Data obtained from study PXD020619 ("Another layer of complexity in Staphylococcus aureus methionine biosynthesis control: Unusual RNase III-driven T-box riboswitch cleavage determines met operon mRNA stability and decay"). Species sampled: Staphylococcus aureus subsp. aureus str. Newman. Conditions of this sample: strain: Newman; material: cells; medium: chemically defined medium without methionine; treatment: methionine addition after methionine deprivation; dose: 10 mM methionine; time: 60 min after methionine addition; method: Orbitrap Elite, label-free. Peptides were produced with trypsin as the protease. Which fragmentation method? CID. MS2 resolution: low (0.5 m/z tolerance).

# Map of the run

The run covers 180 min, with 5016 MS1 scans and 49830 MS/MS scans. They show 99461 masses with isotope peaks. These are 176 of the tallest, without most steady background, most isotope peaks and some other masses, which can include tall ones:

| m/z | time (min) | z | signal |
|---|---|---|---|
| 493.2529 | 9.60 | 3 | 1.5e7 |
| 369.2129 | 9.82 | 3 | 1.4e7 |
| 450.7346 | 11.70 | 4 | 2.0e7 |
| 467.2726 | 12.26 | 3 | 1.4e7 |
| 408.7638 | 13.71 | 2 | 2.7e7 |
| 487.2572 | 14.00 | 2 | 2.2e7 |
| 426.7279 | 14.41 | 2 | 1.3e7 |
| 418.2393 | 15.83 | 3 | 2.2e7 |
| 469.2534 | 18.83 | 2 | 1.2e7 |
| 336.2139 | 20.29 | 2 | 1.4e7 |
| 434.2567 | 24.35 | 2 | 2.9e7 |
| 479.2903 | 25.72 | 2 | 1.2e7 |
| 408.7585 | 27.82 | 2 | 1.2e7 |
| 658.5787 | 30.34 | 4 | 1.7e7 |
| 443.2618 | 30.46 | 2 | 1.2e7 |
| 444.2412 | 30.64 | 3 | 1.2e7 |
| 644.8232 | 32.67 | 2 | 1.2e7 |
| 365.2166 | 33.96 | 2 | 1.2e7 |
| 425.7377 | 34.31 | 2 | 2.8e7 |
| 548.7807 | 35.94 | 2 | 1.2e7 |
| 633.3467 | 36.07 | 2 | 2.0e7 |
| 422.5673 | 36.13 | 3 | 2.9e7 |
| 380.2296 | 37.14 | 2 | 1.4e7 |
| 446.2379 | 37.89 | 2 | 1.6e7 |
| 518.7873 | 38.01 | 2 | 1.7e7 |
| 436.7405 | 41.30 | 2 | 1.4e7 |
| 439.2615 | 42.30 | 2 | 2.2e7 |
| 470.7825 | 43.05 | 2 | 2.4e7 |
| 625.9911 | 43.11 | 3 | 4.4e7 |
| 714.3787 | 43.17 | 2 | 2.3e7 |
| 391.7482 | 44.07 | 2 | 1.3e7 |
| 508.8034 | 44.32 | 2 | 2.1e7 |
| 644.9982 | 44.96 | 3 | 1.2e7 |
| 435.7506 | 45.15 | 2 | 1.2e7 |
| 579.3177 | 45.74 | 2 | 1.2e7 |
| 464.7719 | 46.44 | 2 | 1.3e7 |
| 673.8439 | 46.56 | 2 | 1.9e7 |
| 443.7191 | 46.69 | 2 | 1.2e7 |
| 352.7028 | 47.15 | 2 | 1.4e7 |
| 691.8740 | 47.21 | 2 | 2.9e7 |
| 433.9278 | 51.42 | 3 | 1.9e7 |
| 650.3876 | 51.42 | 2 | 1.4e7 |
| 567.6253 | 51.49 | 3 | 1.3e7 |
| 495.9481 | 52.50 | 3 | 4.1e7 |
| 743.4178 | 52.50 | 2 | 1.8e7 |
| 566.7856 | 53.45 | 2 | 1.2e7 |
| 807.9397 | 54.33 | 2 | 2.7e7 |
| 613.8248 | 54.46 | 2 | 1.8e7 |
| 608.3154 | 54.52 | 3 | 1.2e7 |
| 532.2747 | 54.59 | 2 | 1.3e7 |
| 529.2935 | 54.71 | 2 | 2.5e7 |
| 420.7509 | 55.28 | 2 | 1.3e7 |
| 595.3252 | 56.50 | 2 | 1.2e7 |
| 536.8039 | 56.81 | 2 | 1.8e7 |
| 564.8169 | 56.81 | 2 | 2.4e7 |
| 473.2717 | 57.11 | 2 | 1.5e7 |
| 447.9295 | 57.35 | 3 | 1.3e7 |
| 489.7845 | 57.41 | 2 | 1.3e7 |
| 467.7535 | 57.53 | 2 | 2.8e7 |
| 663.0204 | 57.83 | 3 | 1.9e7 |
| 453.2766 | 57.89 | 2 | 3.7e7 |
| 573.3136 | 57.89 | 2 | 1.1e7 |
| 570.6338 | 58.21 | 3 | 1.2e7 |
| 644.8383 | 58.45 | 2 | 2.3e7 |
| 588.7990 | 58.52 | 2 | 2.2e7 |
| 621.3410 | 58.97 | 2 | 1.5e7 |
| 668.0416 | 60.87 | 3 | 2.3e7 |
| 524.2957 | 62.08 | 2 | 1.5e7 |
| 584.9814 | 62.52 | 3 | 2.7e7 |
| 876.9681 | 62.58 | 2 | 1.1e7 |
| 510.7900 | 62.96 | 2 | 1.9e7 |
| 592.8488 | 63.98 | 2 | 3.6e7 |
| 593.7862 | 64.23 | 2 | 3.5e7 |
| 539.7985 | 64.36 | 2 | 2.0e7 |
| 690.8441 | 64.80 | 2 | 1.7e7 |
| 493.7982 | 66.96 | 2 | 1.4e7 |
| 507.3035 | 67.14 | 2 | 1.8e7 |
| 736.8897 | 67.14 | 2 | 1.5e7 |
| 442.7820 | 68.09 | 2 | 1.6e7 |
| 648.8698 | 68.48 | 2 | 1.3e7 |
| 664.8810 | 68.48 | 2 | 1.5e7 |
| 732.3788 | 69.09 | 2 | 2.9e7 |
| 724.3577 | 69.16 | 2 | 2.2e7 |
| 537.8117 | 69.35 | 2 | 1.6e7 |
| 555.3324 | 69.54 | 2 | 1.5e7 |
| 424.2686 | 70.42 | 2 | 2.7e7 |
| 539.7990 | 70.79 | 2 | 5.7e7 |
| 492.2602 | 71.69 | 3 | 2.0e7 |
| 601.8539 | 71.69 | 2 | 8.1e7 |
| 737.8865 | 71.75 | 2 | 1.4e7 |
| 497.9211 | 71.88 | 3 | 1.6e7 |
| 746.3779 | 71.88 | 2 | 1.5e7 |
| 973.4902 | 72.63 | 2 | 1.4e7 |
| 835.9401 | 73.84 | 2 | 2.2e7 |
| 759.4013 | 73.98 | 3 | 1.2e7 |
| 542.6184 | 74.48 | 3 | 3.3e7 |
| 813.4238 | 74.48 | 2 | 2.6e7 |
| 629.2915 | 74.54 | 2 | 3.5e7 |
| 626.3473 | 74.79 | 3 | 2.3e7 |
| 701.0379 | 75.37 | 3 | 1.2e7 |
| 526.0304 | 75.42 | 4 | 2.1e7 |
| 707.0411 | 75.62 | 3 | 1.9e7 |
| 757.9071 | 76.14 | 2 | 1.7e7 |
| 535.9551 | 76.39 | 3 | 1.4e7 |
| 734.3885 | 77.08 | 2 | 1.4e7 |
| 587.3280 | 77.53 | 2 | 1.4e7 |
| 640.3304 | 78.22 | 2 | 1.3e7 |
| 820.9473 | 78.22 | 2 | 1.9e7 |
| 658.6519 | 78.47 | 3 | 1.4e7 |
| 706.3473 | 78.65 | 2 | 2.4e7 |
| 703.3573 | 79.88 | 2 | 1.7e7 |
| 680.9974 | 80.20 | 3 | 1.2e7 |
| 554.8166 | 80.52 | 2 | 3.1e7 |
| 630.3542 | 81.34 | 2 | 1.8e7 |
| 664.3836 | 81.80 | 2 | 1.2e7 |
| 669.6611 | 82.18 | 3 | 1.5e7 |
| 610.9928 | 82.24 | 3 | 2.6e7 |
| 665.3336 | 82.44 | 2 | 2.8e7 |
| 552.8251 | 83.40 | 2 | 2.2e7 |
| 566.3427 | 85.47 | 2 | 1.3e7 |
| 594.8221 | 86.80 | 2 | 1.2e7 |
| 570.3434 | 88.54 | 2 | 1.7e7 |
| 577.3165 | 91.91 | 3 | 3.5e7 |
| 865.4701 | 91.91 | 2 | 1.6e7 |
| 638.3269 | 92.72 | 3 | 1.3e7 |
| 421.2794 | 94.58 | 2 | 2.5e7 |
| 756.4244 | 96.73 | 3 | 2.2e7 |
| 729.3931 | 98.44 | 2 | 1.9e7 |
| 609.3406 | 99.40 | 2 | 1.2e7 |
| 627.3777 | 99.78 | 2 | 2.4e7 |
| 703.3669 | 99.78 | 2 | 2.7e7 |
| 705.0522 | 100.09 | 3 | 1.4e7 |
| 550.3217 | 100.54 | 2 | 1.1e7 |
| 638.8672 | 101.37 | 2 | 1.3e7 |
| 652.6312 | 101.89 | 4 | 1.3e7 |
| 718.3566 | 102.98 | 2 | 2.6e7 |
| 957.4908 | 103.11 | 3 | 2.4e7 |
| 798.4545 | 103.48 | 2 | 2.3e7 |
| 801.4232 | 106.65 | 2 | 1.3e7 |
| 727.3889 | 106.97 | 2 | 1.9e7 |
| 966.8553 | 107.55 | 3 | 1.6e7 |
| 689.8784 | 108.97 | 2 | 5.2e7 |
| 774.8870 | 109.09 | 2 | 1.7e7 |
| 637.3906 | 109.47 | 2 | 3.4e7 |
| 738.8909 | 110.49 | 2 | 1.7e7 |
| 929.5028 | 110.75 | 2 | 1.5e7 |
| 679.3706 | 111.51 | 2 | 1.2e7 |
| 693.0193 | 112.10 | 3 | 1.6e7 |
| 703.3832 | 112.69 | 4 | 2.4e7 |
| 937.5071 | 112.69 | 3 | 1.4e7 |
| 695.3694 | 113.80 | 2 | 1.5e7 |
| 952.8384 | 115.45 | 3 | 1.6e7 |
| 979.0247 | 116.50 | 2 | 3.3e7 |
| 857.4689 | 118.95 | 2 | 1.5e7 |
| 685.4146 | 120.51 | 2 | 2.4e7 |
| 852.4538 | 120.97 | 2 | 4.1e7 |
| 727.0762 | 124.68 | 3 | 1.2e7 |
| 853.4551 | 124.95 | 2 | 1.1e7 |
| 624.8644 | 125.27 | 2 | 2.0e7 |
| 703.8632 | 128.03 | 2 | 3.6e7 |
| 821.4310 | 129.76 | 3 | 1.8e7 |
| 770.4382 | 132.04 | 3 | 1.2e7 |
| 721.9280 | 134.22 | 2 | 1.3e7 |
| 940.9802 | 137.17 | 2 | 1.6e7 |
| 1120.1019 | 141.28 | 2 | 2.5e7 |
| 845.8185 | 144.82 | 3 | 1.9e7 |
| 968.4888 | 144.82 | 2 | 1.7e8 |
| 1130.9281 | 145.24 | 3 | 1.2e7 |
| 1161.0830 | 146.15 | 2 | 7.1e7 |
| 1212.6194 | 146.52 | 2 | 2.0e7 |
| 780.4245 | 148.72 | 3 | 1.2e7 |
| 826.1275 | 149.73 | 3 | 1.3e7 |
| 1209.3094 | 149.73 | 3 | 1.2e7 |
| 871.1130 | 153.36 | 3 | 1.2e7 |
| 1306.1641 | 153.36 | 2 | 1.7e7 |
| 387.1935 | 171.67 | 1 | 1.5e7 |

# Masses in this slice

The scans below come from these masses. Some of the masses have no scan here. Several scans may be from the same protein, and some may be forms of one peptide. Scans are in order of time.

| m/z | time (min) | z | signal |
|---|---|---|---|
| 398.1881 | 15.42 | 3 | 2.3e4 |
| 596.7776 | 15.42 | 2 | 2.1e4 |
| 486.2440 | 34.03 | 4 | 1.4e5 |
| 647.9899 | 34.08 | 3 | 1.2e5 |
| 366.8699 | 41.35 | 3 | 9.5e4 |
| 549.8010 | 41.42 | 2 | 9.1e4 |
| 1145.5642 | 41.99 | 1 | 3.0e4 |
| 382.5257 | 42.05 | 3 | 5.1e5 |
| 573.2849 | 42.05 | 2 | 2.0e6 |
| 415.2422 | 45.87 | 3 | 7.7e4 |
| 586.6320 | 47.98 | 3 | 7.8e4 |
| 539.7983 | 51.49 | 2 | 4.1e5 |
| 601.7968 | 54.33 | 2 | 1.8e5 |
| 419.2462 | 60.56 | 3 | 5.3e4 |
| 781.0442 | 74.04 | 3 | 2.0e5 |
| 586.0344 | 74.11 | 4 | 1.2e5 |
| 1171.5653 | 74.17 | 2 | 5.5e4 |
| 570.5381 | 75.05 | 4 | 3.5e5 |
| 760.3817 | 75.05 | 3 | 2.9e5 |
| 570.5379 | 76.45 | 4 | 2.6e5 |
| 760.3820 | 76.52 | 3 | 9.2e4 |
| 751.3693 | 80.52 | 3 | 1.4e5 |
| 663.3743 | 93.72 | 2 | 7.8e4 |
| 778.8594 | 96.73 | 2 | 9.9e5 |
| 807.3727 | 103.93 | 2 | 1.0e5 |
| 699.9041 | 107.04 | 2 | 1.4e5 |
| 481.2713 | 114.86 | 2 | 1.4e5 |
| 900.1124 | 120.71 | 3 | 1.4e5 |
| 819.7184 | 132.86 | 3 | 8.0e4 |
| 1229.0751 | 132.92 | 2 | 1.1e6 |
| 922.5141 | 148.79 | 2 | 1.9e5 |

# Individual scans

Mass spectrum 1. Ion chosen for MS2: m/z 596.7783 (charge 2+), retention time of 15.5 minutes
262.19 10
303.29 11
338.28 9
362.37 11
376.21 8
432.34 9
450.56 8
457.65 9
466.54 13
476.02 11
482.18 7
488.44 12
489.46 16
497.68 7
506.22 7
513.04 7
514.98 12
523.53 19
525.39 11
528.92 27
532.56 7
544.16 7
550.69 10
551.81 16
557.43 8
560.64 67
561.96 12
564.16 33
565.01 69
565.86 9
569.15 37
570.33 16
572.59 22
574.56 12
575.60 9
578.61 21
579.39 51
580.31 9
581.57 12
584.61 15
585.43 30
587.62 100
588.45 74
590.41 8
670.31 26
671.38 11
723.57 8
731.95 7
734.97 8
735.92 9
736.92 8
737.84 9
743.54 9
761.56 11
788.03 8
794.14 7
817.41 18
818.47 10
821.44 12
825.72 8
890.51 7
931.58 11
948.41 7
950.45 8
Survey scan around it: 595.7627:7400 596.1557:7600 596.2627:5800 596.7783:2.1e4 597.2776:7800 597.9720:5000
Proposed peptide: FNNFTHEQR, 99%
From: Holo-[acyl-carrier-protein] synthase (acpS, A6QIR6)
Assigned peaks:
262.19  b2
303.29  y2
376.21  b3
432.34  y3
506.22  b4-NH3
569.15  y4
570.33  y4 M+1
587.62  parent-H2O(2+)
670.31  y5
671.38  y5 M+1
817.41  y6
818.47  y6 M+1
890.51  b7
931.58  y7

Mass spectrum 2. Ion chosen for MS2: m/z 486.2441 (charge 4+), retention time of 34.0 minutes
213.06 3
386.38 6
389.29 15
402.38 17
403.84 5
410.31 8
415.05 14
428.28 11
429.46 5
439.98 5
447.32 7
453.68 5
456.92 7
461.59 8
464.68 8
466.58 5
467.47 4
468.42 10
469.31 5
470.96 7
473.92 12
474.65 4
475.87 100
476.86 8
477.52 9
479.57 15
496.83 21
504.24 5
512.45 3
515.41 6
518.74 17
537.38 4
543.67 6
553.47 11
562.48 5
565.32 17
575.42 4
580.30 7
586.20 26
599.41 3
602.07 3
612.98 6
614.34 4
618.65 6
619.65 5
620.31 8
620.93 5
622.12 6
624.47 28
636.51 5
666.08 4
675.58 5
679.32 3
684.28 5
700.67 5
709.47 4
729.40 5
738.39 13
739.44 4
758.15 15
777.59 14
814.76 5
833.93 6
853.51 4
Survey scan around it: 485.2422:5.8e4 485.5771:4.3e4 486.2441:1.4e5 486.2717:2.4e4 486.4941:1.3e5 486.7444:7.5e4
Proposed peptide: ADKLPSKDHPDYADLEK, 99%
From: Thioredoxin (ACR79_12645, W8UWE2)
Assigned peaks:
389.29  y3
402.38  b11(3+)
410.31  b4-H2O
428.28  b4 or b8(2+)
475.87  y8(2+)
496.83  b9(2+)
504.24  y4
518.74  b14(3+)
575.42  y5
586.20  y15(3+)
624.47  y16(3+)
709.47  y12(2+)
738.39  y6
739.44  y6 M+1
758.15  y13(2+)
777.59  b14(2+)
853.51  y7

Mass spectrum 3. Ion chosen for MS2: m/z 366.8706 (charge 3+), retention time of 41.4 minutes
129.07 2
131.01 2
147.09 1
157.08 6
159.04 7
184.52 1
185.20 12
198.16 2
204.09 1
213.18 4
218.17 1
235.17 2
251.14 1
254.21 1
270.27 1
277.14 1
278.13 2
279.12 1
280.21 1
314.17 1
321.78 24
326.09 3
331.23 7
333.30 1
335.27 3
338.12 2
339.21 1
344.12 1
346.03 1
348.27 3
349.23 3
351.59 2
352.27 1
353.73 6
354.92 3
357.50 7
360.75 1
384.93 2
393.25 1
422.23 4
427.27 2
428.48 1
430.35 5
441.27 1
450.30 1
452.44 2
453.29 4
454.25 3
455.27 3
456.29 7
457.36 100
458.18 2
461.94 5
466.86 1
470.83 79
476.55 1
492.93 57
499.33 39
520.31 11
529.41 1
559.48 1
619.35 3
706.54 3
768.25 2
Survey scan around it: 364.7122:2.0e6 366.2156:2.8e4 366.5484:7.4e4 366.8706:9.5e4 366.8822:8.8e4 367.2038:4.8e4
Proposed peptide: TGPHFEVLAK, 99%
From: NmrA-like domain-containing protein (NWMN_2475, A0A0H3KAP5)
Assigned peaks:
131.01  a2
159.04  b2
331.23  y3
335.27  b6(2+)
353.73  y6(2+)
422.23  y7(2+)
430.35  y4
470.83  y8(2+)
499.33  y9(2+)
706.54  y6

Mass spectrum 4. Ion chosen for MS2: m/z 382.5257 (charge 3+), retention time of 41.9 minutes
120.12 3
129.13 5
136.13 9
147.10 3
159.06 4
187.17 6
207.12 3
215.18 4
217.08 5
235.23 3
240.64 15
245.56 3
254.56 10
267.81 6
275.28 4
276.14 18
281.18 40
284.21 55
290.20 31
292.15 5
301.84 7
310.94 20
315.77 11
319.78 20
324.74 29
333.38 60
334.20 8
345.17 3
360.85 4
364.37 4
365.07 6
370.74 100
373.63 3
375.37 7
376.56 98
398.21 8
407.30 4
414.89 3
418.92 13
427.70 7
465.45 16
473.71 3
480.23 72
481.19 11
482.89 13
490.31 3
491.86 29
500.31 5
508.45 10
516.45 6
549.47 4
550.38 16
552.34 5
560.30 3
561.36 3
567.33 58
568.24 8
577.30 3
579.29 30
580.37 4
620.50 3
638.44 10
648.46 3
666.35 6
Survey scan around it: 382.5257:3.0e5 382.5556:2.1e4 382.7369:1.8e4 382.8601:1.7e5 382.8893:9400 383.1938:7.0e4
Proposed peptide: YKTDASFWK, 99%
From: Thioredoxin (ACR79_12645, W8UWE2)
Assigned peaks:
120.12  imm F
136.13  imm Y
147.10  y1
159.06  imm W
240.64  y3(2+)
254.56  b4(2+)
281.18  b5-H2O(2+)
284.21  y4(2+)
290.20  b5(2+)
292.15  b2
310.94  y5-H2O(2+)
319.78  y5(2+)
324.74  b6-H2O(2+)
333.38  y2
376.56  parent-H2O(3+)
398.21  b7-H2O(2+)
418.92  y7-H2O(2+)
480.23  y3
481.19  y3 M+1
482.89  y8-H2O(2+)
508.45  b4
567.33  y4
568.24  y4 M+1
579.29  b5
580.37  b5 M+1
638.44  y5
666.35  b6

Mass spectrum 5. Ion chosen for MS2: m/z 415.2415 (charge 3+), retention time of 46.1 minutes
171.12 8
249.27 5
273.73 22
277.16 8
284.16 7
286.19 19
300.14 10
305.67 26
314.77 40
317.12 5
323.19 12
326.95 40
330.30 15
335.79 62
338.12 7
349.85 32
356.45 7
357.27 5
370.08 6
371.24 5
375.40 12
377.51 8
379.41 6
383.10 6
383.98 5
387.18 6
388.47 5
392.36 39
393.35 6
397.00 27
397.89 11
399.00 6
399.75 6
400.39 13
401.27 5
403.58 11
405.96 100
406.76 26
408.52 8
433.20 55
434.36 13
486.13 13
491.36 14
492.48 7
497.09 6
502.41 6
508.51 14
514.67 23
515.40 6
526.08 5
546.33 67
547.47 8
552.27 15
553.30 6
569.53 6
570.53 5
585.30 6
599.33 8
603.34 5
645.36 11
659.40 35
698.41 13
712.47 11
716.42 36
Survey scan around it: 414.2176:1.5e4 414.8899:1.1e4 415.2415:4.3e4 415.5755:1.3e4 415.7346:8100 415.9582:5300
Proposed peptide: M[Oxidation]KD[Dehydrated]ILVIGATGK, 85%
From: NmrA-like domain-containing protein (NWMN_2475, A0A0H3KAP5)
Assigned peaks:
273.73  y6(2+)
300.14  b5(2+)
323.19  y7(2+)
349.85  b6(2+)
433.20  y5
434.36  y5 M+1
486.13  b4
546.33  y6
547.47  y6 M+1
599.33  b5
645.36  y7
698.41  b6

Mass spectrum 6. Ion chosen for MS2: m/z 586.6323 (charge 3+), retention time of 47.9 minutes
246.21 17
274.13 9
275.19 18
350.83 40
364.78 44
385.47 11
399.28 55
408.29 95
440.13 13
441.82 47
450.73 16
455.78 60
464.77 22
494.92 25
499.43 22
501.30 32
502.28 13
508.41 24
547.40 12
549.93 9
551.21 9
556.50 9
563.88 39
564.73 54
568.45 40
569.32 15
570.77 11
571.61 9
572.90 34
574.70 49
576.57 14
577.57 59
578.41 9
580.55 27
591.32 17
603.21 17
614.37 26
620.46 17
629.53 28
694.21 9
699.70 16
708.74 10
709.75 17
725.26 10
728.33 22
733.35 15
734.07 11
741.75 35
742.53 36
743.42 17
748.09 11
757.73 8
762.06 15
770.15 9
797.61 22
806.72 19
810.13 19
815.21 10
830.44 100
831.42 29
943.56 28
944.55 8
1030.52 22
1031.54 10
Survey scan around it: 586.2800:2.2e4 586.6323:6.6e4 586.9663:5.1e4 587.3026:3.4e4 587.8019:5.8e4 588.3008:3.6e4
Proposed peptide: ARDTFHSISELPEGAK, 99%
From: Type II NADH:quinone oxidoreductase (NWMN_0809, A0A0H3K7R5)
Assigned peaks:
275.19  y3
364.78  b6(2+)
408.29  b7(2+)
455.78  b8-H2O(2+)
464.77  b8(2+)
499.43  b9-H2O(2+)
501.30  y5
502.28  y5 M+1
508.41  b9(2+)
563.88  b10-H2O(2+)
572.90  b10(2+)
591.32  b5
614.37  y6
620.46  b11-H2O(2+)
629.53  b11(2+)
728.33  b6
733.35  b13-H2O(2+)
742.53  b13(2+)
743.42  y7
762.06  b14-H2O(2+)
806.72  b15(2+)
830.44  y8
831.42  y8 M+1
943.56  y9
944.55  y9 M+1
1030.52  y10
1031.54  y10 M+1

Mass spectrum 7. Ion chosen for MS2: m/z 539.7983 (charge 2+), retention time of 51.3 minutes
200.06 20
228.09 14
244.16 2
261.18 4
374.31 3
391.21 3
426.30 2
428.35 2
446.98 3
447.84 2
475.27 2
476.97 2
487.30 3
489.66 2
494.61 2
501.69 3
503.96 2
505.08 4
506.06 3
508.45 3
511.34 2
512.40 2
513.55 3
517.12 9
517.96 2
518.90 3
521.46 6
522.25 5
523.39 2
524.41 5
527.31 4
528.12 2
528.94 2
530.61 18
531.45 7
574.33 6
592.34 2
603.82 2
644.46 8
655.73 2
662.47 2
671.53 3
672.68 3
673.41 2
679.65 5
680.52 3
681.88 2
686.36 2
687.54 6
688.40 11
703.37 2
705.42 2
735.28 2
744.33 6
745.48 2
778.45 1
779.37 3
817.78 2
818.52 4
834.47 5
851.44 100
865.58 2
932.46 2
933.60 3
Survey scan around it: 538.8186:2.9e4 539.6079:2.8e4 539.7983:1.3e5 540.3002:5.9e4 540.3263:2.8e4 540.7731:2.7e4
Proposed peptide: [Carbamidomethyl]-AVYNSILNK, 65%
From: Thioredoxin (ACR79_12645, W8UWE2), if the peptide is right
Assigned peaks:
200.06  a2
228.09  b2
261.18  y2
374.31  y3
391.21  b3
530.61  parent-H2O(2+)
592.34  b5
688.40  y6
705.42  b6
818.52  b7
834.47  y7-NH3
851.44  y7
932.46  b8

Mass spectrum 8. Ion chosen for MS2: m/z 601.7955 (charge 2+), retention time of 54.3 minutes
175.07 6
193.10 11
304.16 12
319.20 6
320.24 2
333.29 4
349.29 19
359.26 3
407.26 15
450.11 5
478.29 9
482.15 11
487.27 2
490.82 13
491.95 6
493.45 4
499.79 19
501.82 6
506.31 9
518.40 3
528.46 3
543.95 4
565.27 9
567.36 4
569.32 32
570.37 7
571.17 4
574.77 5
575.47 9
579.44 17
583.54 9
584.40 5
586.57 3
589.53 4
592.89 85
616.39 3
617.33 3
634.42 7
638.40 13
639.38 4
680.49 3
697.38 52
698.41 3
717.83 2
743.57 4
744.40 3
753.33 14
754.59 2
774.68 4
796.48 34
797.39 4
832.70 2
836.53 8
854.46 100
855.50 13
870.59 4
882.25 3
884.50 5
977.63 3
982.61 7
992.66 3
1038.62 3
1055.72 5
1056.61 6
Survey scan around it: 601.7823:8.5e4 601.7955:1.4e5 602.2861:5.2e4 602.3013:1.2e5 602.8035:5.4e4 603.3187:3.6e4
Compared with scan 4, the neutral mass is about 57.02 Da heavier. Shared peaks include that scan's y2, y4 and y5. Shifted by that mass: scan 4's b2 to 349.29, b4 to 565.27.
Proposed peptide: [Carbamidomethyl]-YKTDASFWK, 80%
From: Thioredoxin (ACR79_12645, W8UWE2), if the peptide is right
Assigned peaks:
193.10  a1
333.29  y2
349.29  b2
565.27  b4
567.36  y4
592.89  parent-H2O(2+)
638.40  y5
639.38  y5 M+1
753.33  y6
836.53  y7-H2O
854.46  y7
855.50  y7 M+1
870.59  b7
982.61  y8
1038.62  b8-H2O
1056.61  b8

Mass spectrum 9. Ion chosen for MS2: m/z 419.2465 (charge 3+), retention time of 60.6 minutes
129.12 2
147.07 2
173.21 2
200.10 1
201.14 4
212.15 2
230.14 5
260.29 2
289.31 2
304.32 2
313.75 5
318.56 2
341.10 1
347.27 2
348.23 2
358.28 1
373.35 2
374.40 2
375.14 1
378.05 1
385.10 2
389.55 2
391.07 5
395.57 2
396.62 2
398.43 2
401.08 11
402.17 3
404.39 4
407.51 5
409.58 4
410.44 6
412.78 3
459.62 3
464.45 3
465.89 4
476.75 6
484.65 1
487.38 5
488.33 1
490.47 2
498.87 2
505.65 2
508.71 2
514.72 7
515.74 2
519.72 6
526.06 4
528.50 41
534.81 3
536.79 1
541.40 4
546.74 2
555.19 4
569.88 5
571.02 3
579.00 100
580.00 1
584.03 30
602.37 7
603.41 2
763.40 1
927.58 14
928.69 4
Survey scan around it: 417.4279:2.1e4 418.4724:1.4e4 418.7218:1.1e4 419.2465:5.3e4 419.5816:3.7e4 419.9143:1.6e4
Proposed peptide: VTKPDIDNLIK, 99%
From: Endodeoxyribonuclease (NWMN_0277, A0A0H3KC64)
Assigned peaks:
147.07  y1
173.21  a2
201.14  b2
373.35  y3
464.45  y8(2+)
487.38  y4
488.33  y4 M+1
528.50  y9(2+)
541.40  b5
569.88  y10-H2O(2+)
579.00  y10(2+)
602.37  y5
603.41  y5 M+1
927.58  y8
928.69  y8 M+1

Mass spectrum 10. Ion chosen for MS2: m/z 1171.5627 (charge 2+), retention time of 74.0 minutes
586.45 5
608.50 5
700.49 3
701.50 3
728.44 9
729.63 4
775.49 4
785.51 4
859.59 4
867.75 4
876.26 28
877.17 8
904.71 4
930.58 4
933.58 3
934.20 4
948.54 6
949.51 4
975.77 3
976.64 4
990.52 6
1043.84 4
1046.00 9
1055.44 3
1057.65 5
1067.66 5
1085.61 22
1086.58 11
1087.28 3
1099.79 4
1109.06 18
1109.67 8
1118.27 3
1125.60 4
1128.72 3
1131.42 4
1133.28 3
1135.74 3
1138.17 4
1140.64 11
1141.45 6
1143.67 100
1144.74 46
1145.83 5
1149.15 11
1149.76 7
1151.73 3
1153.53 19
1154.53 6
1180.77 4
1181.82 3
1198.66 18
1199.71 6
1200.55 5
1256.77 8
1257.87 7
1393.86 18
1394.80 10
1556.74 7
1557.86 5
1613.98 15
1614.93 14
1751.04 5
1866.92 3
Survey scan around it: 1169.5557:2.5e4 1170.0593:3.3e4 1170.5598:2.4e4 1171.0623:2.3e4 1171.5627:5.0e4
Proposed peptide: SFQIDHGYHIPAAEVAETEAR picked at isotope +1, 99%
From: Probable quinol oxidase subunit 1 (qoxB, Q99V37)
Assigned peaks:
700.49  a6
728.44  b6
729.63  b6 M+1
775.49  y7
785.51  b7
876.26  y16(2+)
930.58  b8-H2O
948.54  b8
949.51  b8 M+1
1057.65  a9
1067.66  b9-H2O
1085.61  b9
1086.58  b9 M+1
1125.60  y11-H2O
1143.67  y11
1144.74  y11 M+1
1180.77  b10-H2O
1181.82  b10-H2O M+1
1198.66  b10
1199.71  b10 M+1
1256.77  y12
1257.87  y12 M+1
1393.86  y13
1394.80  y13 M+1
1613.98  y15
1614.93  y15 M+1
1751.04  y16

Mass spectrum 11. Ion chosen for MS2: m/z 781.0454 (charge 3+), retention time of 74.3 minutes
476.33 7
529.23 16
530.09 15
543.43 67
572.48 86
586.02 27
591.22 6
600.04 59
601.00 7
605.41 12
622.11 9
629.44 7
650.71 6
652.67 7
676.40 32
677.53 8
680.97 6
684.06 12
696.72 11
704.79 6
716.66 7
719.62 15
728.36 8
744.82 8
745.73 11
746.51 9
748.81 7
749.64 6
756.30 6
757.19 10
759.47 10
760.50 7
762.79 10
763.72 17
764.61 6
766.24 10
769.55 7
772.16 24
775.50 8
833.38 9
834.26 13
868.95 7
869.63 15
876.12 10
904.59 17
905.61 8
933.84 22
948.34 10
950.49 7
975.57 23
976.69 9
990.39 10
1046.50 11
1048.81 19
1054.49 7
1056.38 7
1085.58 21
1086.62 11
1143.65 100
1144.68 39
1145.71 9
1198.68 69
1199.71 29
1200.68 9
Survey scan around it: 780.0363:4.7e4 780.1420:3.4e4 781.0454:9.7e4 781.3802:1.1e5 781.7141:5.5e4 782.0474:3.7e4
Proposed peptide: SFQIDHGYHIPAAEVAETEAR, 99%
From: Probable quinol oxidase subunit 1 (qoxB, Q99V37)
Assigned peaks:
543.43  b9(2+)
572.48  y11(2+)
600.04  b10(2+)
605.41  y5
676.40  y6
677.53  y6 M+1
684.06  b12(2+)
719.62  b13(2+)
728.36  b6
775.50  y7
833.38  b15(2+)
868.95  b16(2+)
876.12  y16(2+)
904.59  y8
905.61  y8 M+1
933.84  b17(2+) or y17(2+)
975.57  y9
976.69  y9 M+1
990.39  y18(2+)
1046.50  y10
1048.81  b19(2+)
1085.58  b9
1086.62  b9 M+1
1143.65  y11
1144.68  y11 M+1
1198.68  b10
1199.71  b10 M+1

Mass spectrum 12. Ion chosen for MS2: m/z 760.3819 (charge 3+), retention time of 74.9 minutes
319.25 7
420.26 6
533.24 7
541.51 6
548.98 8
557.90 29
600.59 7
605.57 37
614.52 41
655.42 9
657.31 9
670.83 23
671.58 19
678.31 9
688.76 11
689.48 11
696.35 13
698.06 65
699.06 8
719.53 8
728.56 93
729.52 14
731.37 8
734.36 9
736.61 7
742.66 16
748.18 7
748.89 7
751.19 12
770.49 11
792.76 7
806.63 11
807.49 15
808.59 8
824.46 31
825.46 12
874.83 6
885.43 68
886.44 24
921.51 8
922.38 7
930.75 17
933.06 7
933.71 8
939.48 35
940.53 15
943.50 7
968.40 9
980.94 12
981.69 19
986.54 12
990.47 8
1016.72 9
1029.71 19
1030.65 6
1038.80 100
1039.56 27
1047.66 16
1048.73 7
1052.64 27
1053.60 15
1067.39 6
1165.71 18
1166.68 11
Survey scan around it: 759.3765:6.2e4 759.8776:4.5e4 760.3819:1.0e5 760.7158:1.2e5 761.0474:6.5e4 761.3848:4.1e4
Proposed peptide: VFHRDDDTKLIDQYLTN[Deamidated]GK, 98%
From: Thioredoxin (ACR79_12645, W8UWE2)
Assigned peaks:
319.25  y3
420.26  y4
533.24  y5
548.98  b9-H2O(2+)
557.90  b9(2+)
605.57  b10-H2O(2+)
614.52  b10(2+)
655.42  b5
670.83  b11(2+)
678.31  y6-H2O or y17(3+)
696.35  y6
698.06  y12(2+)
719.53  b12-H2O(2+)
728.56  b12(2+)
770.49  b6
807.49  y7-NH3
808.59  y7-NH3 M+1
824.46  y7
825.46  y7 M+1
885.43  b7
886.44  b7 M+1
930.75  b15(2+)
939.48  y8
940.53  y8 M+1
968.40  b8-H2O
980.94  b16(2+)
986.54  b8
1029.71  b17-H2O(2+)
1038.80  b17(2+)
1052.64  y9
1053.60  y9 M+1
1165.71  y10
1166.68  y10 M+1

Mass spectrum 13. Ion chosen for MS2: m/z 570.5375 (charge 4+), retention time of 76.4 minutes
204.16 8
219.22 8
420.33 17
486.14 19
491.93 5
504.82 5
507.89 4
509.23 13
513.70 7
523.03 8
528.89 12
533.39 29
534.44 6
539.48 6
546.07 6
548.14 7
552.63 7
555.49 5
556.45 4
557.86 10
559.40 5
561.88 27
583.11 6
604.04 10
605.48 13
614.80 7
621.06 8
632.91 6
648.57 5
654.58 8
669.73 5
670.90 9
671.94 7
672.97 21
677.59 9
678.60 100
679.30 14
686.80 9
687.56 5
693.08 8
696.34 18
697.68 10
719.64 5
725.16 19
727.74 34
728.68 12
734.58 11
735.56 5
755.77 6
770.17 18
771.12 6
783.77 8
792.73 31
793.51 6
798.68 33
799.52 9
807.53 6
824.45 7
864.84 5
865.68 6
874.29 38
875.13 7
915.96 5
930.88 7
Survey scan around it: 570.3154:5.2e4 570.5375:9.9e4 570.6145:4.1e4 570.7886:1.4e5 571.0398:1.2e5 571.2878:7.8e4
Same neutral mass as scan 12, in a different charge state, but 2 min later. The peaks in common include that scan's b9(2+), b11(2+), y4, y5, y6 and y7.
Proposed peptide: VFHRDDDTKLIDQYLTN[Deamidated]GK, 95%
From: Thioredoxin (ACR79_12645, W8UWE2)
Assigned peaks:
204.16  y2
219.22  a2
420.33  y4
486.14  b12(3+)
528.89  b13(3+)
533.39  y5
534.44  y5 M+1
557.86  b9(2+)
605.48  b10-H2O(2+)
621.06  b15(3+)
670.90  b11(2+)
678.60  y17(3+)
679.30  y6-NH3
693.08  b17(3+)
696.34  y6
727.74  y18(3+)
792.73  b13(2+)
824.45  y7
874.29  b14(2+)

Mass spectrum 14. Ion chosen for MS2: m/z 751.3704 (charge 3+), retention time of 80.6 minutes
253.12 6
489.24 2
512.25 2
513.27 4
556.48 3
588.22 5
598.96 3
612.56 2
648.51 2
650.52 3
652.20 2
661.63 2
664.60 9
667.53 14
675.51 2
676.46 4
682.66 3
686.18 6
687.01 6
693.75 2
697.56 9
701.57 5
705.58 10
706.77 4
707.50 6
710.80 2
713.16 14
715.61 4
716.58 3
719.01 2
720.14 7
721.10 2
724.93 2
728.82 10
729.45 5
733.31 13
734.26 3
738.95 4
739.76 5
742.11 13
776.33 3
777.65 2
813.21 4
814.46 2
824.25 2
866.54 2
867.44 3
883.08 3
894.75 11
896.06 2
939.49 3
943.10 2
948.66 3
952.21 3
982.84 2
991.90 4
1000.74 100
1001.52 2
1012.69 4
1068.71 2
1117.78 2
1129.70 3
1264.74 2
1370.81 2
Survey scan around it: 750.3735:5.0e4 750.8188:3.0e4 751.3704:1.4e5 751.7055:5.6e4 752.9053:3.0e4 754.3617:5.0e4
Proposed peptide: DHPDYADLEKETHLVISNR, 99%
From: Thioredoxin (ACR79_12645, W8UWE2)
Assigned peaks:
253.12  b2
489.24  y4
588.22  y5
598.96  y10(2+)
667.53  y17(3+)
701.57  y6
713.16  y18(3+)
720.14  y12(2+)
776.33  b13(2+)
777.65  y13(2+)
813.21  y14(2+)
894.75  y15(2+)
939.49  y8
952.21  y16(2+)
1000.74  y17(2+)
1068.71  y9

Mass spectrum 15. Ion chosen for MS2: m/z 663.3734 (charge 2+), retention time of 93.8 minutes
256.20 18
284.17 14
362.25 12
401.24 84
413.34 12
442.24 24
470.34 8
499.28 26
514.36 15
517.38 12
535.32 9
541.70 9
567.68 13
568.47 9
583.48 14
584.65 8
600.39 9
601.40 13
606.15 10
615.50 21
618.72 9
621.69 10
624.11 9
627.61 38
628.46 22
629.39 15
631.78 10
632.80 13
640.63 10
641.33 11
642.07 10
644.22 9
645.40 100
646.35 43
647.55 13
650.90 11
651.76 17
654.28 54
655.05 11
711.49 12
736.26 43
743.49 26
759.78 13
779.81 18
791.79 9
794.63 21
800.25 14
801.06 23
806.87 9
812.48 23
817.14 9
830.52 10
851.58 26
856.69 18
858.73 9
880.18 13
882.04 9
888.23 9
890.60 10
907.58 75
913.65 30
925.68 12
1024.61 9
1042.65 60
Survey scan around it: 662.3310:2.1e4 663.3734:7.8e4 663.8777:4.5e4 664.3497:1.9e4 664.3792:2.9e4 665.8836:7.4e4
Proposed peptide: [Carbamidomethyl]-ILEGLQTLPER, 70%
From: DinB-like domain-containing protein (NWMN_2591, A0A0H3KAS7), if the peptide is right
Assigned peaks:
256.20  a2
284.17  b2
401.24  y3
413.34  b3
470.34  b4
514.36  y4
583.48  b5
615.50  y5
654.28  parent-H2O(2+)
711.49  b6
743.49  y6
794.63  b7-H2O
812.48  b7
856.69  y7
907.58  b8-H2O
913.65  y8
925.68  b8
1042.65  y9

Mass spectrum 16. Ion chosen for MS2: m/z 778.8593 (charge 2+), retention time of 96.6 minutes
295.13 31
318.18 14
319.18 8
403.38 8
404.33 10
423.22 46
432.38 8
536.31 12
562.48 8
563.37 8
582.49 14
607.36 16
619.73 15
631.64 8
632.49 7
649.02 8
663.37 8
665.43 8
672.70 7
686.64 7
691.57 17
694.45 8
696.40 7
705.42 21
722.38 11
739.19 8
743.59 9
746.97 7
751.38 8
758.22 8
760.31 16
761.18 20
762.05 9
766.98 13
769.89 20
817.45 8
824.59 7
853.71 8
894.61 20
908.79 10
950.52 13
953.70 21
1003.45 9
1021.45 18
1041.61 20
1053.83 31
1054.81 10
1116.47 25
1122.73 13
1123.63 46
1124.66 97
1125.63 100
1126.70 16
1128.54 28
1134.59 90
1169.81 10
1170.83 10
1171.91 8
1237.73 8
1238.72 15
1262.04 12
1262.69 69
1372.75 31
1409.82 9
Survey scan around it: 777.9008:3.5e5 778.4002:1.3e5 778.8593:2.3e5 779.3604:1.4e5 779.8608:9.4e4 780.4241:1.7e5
Proposed peptide: IADESFDGDALKFE, 99%
From: Ferredoxin (fer, A0A0H3K8P4)
Assigned peaks:
295.13  y2
423.22  y3
536.31  y4
607.36  y5
663.37  b6
705.42  y6-NH3 or b13(2+)
722.38  y6
760.31  b7-H2O
769.89  parent-H2O(2+)
817.45  b8-H2O
894.61  y8
950.52  b9
1003.45  b10-H2O
1021.45  b10
1041.61  y9
1116.47  b11-H2O
1128.54  y10
1134.59  b11
1262.69  b12
1372.75  y12
1409.82  b13

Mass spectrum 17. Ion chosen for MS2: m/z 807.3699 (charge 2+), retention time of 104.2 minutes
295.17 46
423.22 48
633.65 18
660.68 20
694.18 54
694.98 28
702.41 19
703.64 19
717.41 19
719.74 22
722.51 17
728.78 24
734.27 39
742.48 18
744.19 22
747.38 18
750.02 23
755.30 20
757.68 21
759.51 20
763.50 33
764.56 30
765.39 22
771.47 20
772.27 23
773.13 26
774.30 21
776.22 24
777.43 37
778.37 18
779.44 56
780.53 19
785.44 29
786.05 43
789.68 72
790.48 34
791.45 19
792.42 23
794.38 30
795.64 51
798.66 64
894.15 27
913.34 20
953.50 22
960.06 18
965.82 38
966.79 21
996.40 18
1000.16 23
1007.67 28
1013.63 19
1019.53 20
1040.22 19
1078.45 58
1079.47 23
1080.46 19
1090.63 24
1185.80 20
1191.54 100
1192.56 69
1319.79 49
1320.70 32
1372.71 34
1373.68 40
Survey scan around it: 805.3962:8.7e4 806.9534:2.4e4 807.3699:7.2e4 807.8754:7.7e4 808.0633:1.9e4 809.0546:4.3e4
Against scan 16, this peptide measures about 57.02 Da heavier. Recurring here: that scan's y2, y3 and y12. Shifted by that mass: that scan's b10 to 1078.45, b11 to 1191.54, b12 to 1319.79, y6 to 779.44 (y7 here).
Proposed peptide: [Carbamidomethyl]-IADESFDGDALKFE, 65%
From: Ferredoxin (fer, A0A0H3K8P4), if the peptide is right
Assigned peaks:
295.17  y2
423.22  y3
702.41  b6-H2O
722.51  y6 or y13(2+)
779.44  y7
780.53  y7 M+1
798.66  parent-H2O(2+)
1078.45  b10
1079.47  b10 M+1
1191.54  b11
1192.56  b11 M+1
1319.79  b12
1320.70  b12 M+1
1372.71  y12

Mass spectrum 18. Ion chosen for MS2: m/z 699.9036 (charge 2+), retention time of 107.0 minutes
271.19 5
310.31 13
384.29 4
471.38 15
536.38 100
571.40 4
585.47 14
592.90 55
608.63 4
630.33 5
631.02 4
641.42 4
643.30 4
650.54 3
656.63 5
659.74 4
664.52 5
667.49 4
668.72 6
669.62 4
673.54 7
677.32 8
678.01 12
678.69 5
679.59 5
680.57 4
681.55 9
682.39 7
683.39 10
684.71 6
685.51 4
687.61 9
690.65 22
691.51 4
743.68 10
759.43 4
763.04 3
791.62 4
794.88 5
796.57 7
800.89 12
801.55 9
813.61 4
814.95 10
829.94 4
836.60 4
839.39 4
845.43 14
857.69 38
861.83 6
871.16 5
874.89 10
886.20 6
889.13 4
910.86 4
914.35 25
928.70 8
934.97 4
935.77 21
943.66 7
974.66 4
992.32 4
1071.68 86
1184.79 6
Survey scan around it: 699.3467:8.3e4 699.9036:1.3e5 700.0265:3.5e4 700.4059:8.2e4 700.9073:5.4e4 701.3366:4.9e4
Proposed peptide: ITLPEFINPNIK, 99%
From: NmrA-like domain-containing protein (NWMN_2475, A0A0H3KAP5)
Assigned peaks:
310.31  b3-H2O
471.38  y4
536.38  b5-H2O or y9(2+)
585.47  y5
592.90  y10(2+)
673.54  a6
681.55  y6-NH3
683.39  b6-H2O
796.57  b7-H2O
845.43  y7
928.70  b8
974.66  y8
1071.68  y9
1184.79  y10

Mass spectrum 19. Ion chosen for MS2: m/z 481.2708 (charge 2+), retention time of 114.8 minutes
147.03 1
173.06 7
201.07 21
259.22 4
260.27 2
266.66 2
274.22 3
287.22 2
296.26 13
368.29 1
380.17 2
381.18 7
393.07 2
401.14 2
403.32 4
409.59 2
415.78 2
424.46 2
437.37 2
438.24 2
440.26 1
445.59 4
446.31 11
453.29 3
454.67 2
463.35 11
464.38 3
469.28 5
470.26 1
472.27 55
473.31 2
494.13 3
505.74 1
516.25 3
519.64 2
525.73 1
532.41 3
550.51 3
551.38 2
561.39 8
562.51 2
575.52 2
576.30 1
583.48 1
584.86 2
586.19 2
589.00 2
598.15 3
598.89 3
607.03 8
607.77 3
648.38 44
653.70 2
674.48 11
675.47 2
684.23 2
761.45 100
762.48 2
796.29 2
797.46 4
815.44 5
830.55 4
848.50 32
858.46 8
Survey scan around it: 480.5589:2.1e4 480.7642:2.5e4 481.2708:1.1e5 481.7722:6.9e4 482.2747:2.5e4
Proposed peptide: LSLSDWLK, 99%
From: NmrA-like domain-containing protein (NWMN_2475, A0A0H3KAP5)
Assigned peaks:
201.07  b2
296.26  b3-H2O
401.14  b4
446.31  y3
472.27  parent-H2O(2+)
516.25  b5
561.39  y4
562.51  y4 M+1
648.38  y5
674.48  a6
761.45  y6
762.48  y6 M+1
797.46  b7-H2O
815.44  b7
830.55  y7-H2O
848.50  y7

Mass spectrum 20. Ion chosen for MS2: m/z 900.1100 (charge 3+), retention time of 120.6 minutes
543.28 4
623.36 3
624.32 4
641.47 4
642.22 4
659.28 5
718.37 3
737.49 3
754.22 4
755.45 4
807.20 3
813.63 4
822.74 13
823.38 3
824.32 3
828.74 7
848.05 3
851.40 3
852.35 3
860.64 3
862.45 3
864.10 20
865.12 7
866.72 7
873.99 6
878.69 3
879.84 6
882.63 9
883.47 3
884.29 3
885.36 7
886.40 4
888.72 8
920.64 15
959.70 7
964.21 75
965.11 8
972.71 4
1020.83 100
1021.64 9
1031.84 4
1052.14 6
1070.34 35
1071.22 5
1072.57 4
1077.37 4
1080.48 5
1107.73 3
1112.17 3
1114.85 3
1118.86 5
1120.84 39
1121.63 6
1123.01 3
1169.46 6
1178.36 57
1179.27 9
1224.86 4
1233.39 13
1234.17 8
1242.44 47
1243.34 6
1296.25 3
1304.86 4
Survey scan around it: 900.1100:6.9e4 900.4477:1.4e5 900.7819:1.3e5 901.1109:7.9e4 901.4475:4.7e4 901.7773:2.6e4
Proposed peptide: TNQDTVLSIYQSFELPEDDSRIK, 99%
From: Thioredoxin (ACR79_12645, W8UWE2)
Assigned peaks:
659.28  b6
718.37  y12(2+)
862.45  y7
864.10  y14(2+)
920.64  y15(2+)
964.21  y16(2+)
1020.83  y17(2+)
1070.34  y18(2+)
1072.57  y9
1120.84  y19(2+)
1178.36  y20(2+)
1233.39  y21-H2O(2+)
1242.44  y21(2+)

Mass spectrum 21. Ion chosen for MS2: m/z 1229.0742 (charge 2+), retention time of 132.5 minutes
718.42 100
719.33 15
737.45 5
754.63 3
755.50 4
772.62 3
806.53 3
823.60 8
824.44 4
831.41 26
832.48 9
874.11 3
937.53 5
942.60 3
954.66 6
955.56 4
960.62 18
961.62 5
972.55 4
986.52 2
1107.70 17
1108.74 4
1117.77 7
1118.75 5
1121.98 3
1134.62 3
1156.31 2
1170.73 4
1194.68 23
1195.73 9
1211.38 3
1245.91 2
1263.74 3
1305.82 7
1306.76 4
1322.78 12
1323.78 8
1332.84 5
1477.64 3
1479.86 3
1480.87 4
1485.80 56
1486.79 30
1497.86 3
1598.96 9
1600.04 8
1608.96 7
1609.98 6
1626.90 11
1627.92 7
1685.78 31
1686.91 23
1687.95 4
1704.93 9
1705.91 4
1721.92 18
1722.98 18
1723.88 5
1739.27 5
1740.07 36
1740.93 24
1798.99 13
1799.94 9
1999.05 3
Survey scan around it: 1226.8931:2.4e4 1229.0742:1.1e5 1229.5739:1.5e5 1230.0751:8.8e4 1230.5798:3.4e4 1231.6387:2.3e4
Proposed peptide: TNQDTVLSIYQSFELPEDDSR, 99%
From: Thioredoxin (ACR79_12645, W8UWE2)
Assigned peaks:
718.42  y6
719.33  y6 M+1
754.63  b7-H2O
755.50  b7-NH3
772.62  b7
831.41  y7
832.48  y7 M+1
942.60  y8-H2O
954.66  b9-H2O
960.62  y8
961.62  y8 M+1
972.55  b9
1107.70  y9
1108.74  y9 M+1
1117.77  b10-H2O
1194.68  y10
1195.73  y10 M+1
1245.91  b11-H2O
1263.74  b11
1305.82  y11-NH3
1306.76  y11-NH3 M+1
1322.78  y11
1323.78  y11 M+1
1332.84  b12-H2O
1479.86  b13-H2O
1480.87  b13-NH3
1485.80  y12
1486.79  y12 M+1
1497.86  b13
1598.96  y13
1600.04  y13 M+1
1608.96  b14-H2O
1626.90  b14
1627.92  b14 M+1
1685.78  y14
1686.91  y14 M+1
1721.92  b15-H2O
1740.07  b15
1740.93  b15 M+1
1798.99  y15
1799.94  y15 M+1
1999.05  y17

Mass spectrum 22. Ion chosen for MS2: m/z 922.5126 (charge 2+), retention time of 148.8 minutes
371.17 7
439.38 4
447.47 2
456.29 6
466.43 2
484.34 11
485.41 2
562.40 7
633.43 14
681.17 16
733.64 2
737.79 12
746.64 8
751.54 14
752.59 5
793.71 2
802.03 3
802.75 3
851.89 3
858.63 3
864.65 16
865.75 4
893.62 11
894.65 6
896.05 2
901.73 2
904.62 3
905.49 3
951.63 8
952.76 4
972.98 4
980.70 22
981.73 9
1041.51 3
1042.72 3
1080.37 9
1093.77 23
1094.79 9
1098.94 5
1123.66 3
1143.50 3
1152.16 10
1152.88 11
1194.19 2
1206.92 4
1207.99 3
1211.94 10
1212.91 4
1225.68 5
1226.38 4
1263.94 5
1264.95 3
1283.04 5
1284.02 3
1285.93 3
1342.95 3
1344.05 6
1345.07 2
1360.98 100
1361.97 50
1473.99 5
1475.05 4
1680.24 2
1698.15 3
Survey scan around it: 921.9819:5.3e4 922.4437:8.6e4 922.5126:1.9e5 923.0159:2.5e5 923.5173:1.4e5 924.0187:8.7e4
Proposed peptide: GAIELPGLLSFLADNSVK, 99%
From: Cytochrome D ubiquinol oxidase, subunit I (cydA, A0A0H3K7Z3)
Assigned peaks:
447.47  y4
466.43  b5-H2O
484.34  b5
485.41  b5 M+1
562.40  y5
633.43  y6
681.17  y13(2+)
733.64  b8-H2O
737.79  y14(2+)
746.64  y7
751.54  b8
752.59  b8 M+1
802.03  y15(2+)
858.63  y16(2+)
864.65  b9
865.75  b9 M+1
893.62  y8
894.65  y8 M+1
951.63  b10
952.76  b10 M+1
980.70  y9
981.73  y9 M+1
1093.77  y10
1094.79  y10 M+1
1206.92  y11
1207.99  y11 M+1
1211.94  b12
1212.91  b12 M+1
1263.94  y12
1342.95  y13-H2O
1360.98  y13
1361.97  y13 M+1
1473.99  y14
1475.05  y14 M+1

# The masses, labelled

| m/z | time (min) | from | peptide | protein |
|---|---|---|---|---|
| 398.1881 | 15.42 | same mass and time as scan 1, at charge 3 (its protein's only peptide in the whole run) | FNNFTHEQR | acpS (rests on one peptide) |
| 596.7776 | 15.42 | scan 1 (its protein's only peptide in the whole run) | FNNFTHEQR | acpS (rests on one peptide) |
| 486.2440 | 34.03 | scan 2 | ADKLPSKDHPDYADLEK | Thioredoxin (W8UWE2) |
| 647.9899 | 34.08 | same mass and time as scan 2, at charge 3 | ADKLPSKDHPDYADLEK | Thioredoxin (W8UWE2) |
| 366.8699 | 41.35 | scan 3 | TGPHFEVLAK | NmrA-like domain-containing protein (A0A0H3KAP5) |
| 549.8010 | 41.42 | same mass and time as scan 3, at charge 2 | TGPHFEVLAK | NmrA-like domain-containing protein (A0A0H3KAP5) |
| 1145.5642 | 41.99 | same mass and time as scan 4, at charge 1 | YKTDASFWK | Thioredoxin (W8UWE2) |
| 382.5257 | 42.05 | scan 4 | YKTDASFWK | Thioredoxin (W8UWE2) |
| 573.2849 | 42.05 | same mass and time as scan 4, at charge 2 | YKTDASFWK | Thioredoxin (W8UWE2) |
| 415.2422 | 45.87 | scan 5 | M[Oxidation]KD[Dehydrated]ILVIGATGK | NmrA-like domain-containing protein (A0A0H3KAP5) |
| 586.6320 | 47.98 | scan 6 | ARDTFHSISELPEGAK | Type II NADH:quinone oxidoreductase (A0A0H3K7R5) |
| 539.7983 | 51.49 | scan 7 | [Carbamidomethyl]-AVYNSILNK (uncertain) | Thioredoxin (W8UWE2), if the peptide is right |
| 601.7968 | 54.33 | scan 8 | [Carbamidomethyl]-YKTDASFWK (uncertain) | Thioredoxin (W8UWE2), if the peptide is right |
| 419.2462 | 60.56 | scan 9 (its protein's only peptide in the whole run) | VTKPDIDNLIK | Endodeoxyribonuclease (A0A0H3KC64) (rests on one peptide) |
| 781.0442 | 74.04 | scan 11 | SFQIDHGYHIPAAEVAETEAR | qoxB |
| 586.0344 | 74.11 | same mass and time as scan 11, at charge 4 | SFQIDHGYHIPAAEVAETEAR | qoxB |
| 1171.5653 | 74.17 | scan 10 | SFQIDHGYHIPAAEVAETEAR picked at isotope +1 | qoxB |
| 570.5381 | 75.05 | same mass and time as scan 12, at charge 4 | VFHRDDDTKLIDQYLTN[Deamidated]GK | Thioredoxin (W8UWE2) |
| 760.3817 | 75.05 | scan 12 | VFHRDDDTKLIDQYLTN[Deamidated]GK | Thioredoxin (W8UWE2) |
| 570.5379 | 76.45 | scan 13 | VFHRDDDTKLIDQYLTN[Deamidated]GK | Thioredoxin (W8UWE2) |
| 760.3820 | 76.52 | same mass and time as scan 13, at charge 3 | VFHRDDDTKLIDQYLTN[Deamidated]GK | Thioredoxin (W8UWE2) |
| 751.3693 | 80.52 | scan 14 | DHPDYADLEKETHLVISNR | Thioredoxin (W8UWE2) |
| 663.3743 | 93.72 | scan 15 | [Carbamidomethyl]-ILEGLQTLPER (uncertain) | DinB-like domain-containing protein (A0A0H3KAS7), if the peptide is right |
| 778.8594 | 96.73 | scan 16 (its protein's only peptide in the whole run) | IADESFDGDALKFE | fer (rests on one peptide) |
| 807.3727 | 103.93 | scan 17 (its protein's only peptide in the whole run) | [Carbamidomethyl]-IADESFDGDALKFE (uncertain) | fer, if the peptide is right (rests on one peptide) |
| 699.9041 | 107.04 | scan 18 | ITLPEFINPNIK | NmrA-like domain-containing protein (A0A0H3KAP5) |
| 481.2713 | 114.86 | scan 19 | LSLSDWLK | NmrA-like domain-containing protein (A0A0H3KAP5) |
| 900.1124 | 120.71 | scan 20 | TNQDTVLSIYQSFELPEDDSRIK | Thioredoxin (W8UWE2) |
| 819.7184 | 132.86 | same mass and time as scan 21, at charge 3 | TNQDTVLSIYQSFELPEDDSR | Thioredoxin (W8UWE2) |
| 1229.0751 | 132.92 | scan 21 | TNQDTVLSIYQSFELPEDDSR | Thioredoxin (W8UWE2) |
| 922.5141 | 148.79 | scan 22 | GAIELPGLLSFLADNSVK | cydA |

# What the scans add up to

- Scans 2, 4, 12, 13, 14, 20 and 21: 6 peptides of Thioredoxin (ACR79_12645, W8UWE2). These scans cover residues 23-45, 86-104 and 140-174 of its 187 residues. Scans 7 and 8 may belong here too.
- Scans 3, 5, 18 and 19: 4 peptides of NmrA-like domain-containing protein (NWMN_2475, A0A0H3KAP5). These scans cover residues 1-12, 117-126, 161-172 and 260-267 of its 273 residues.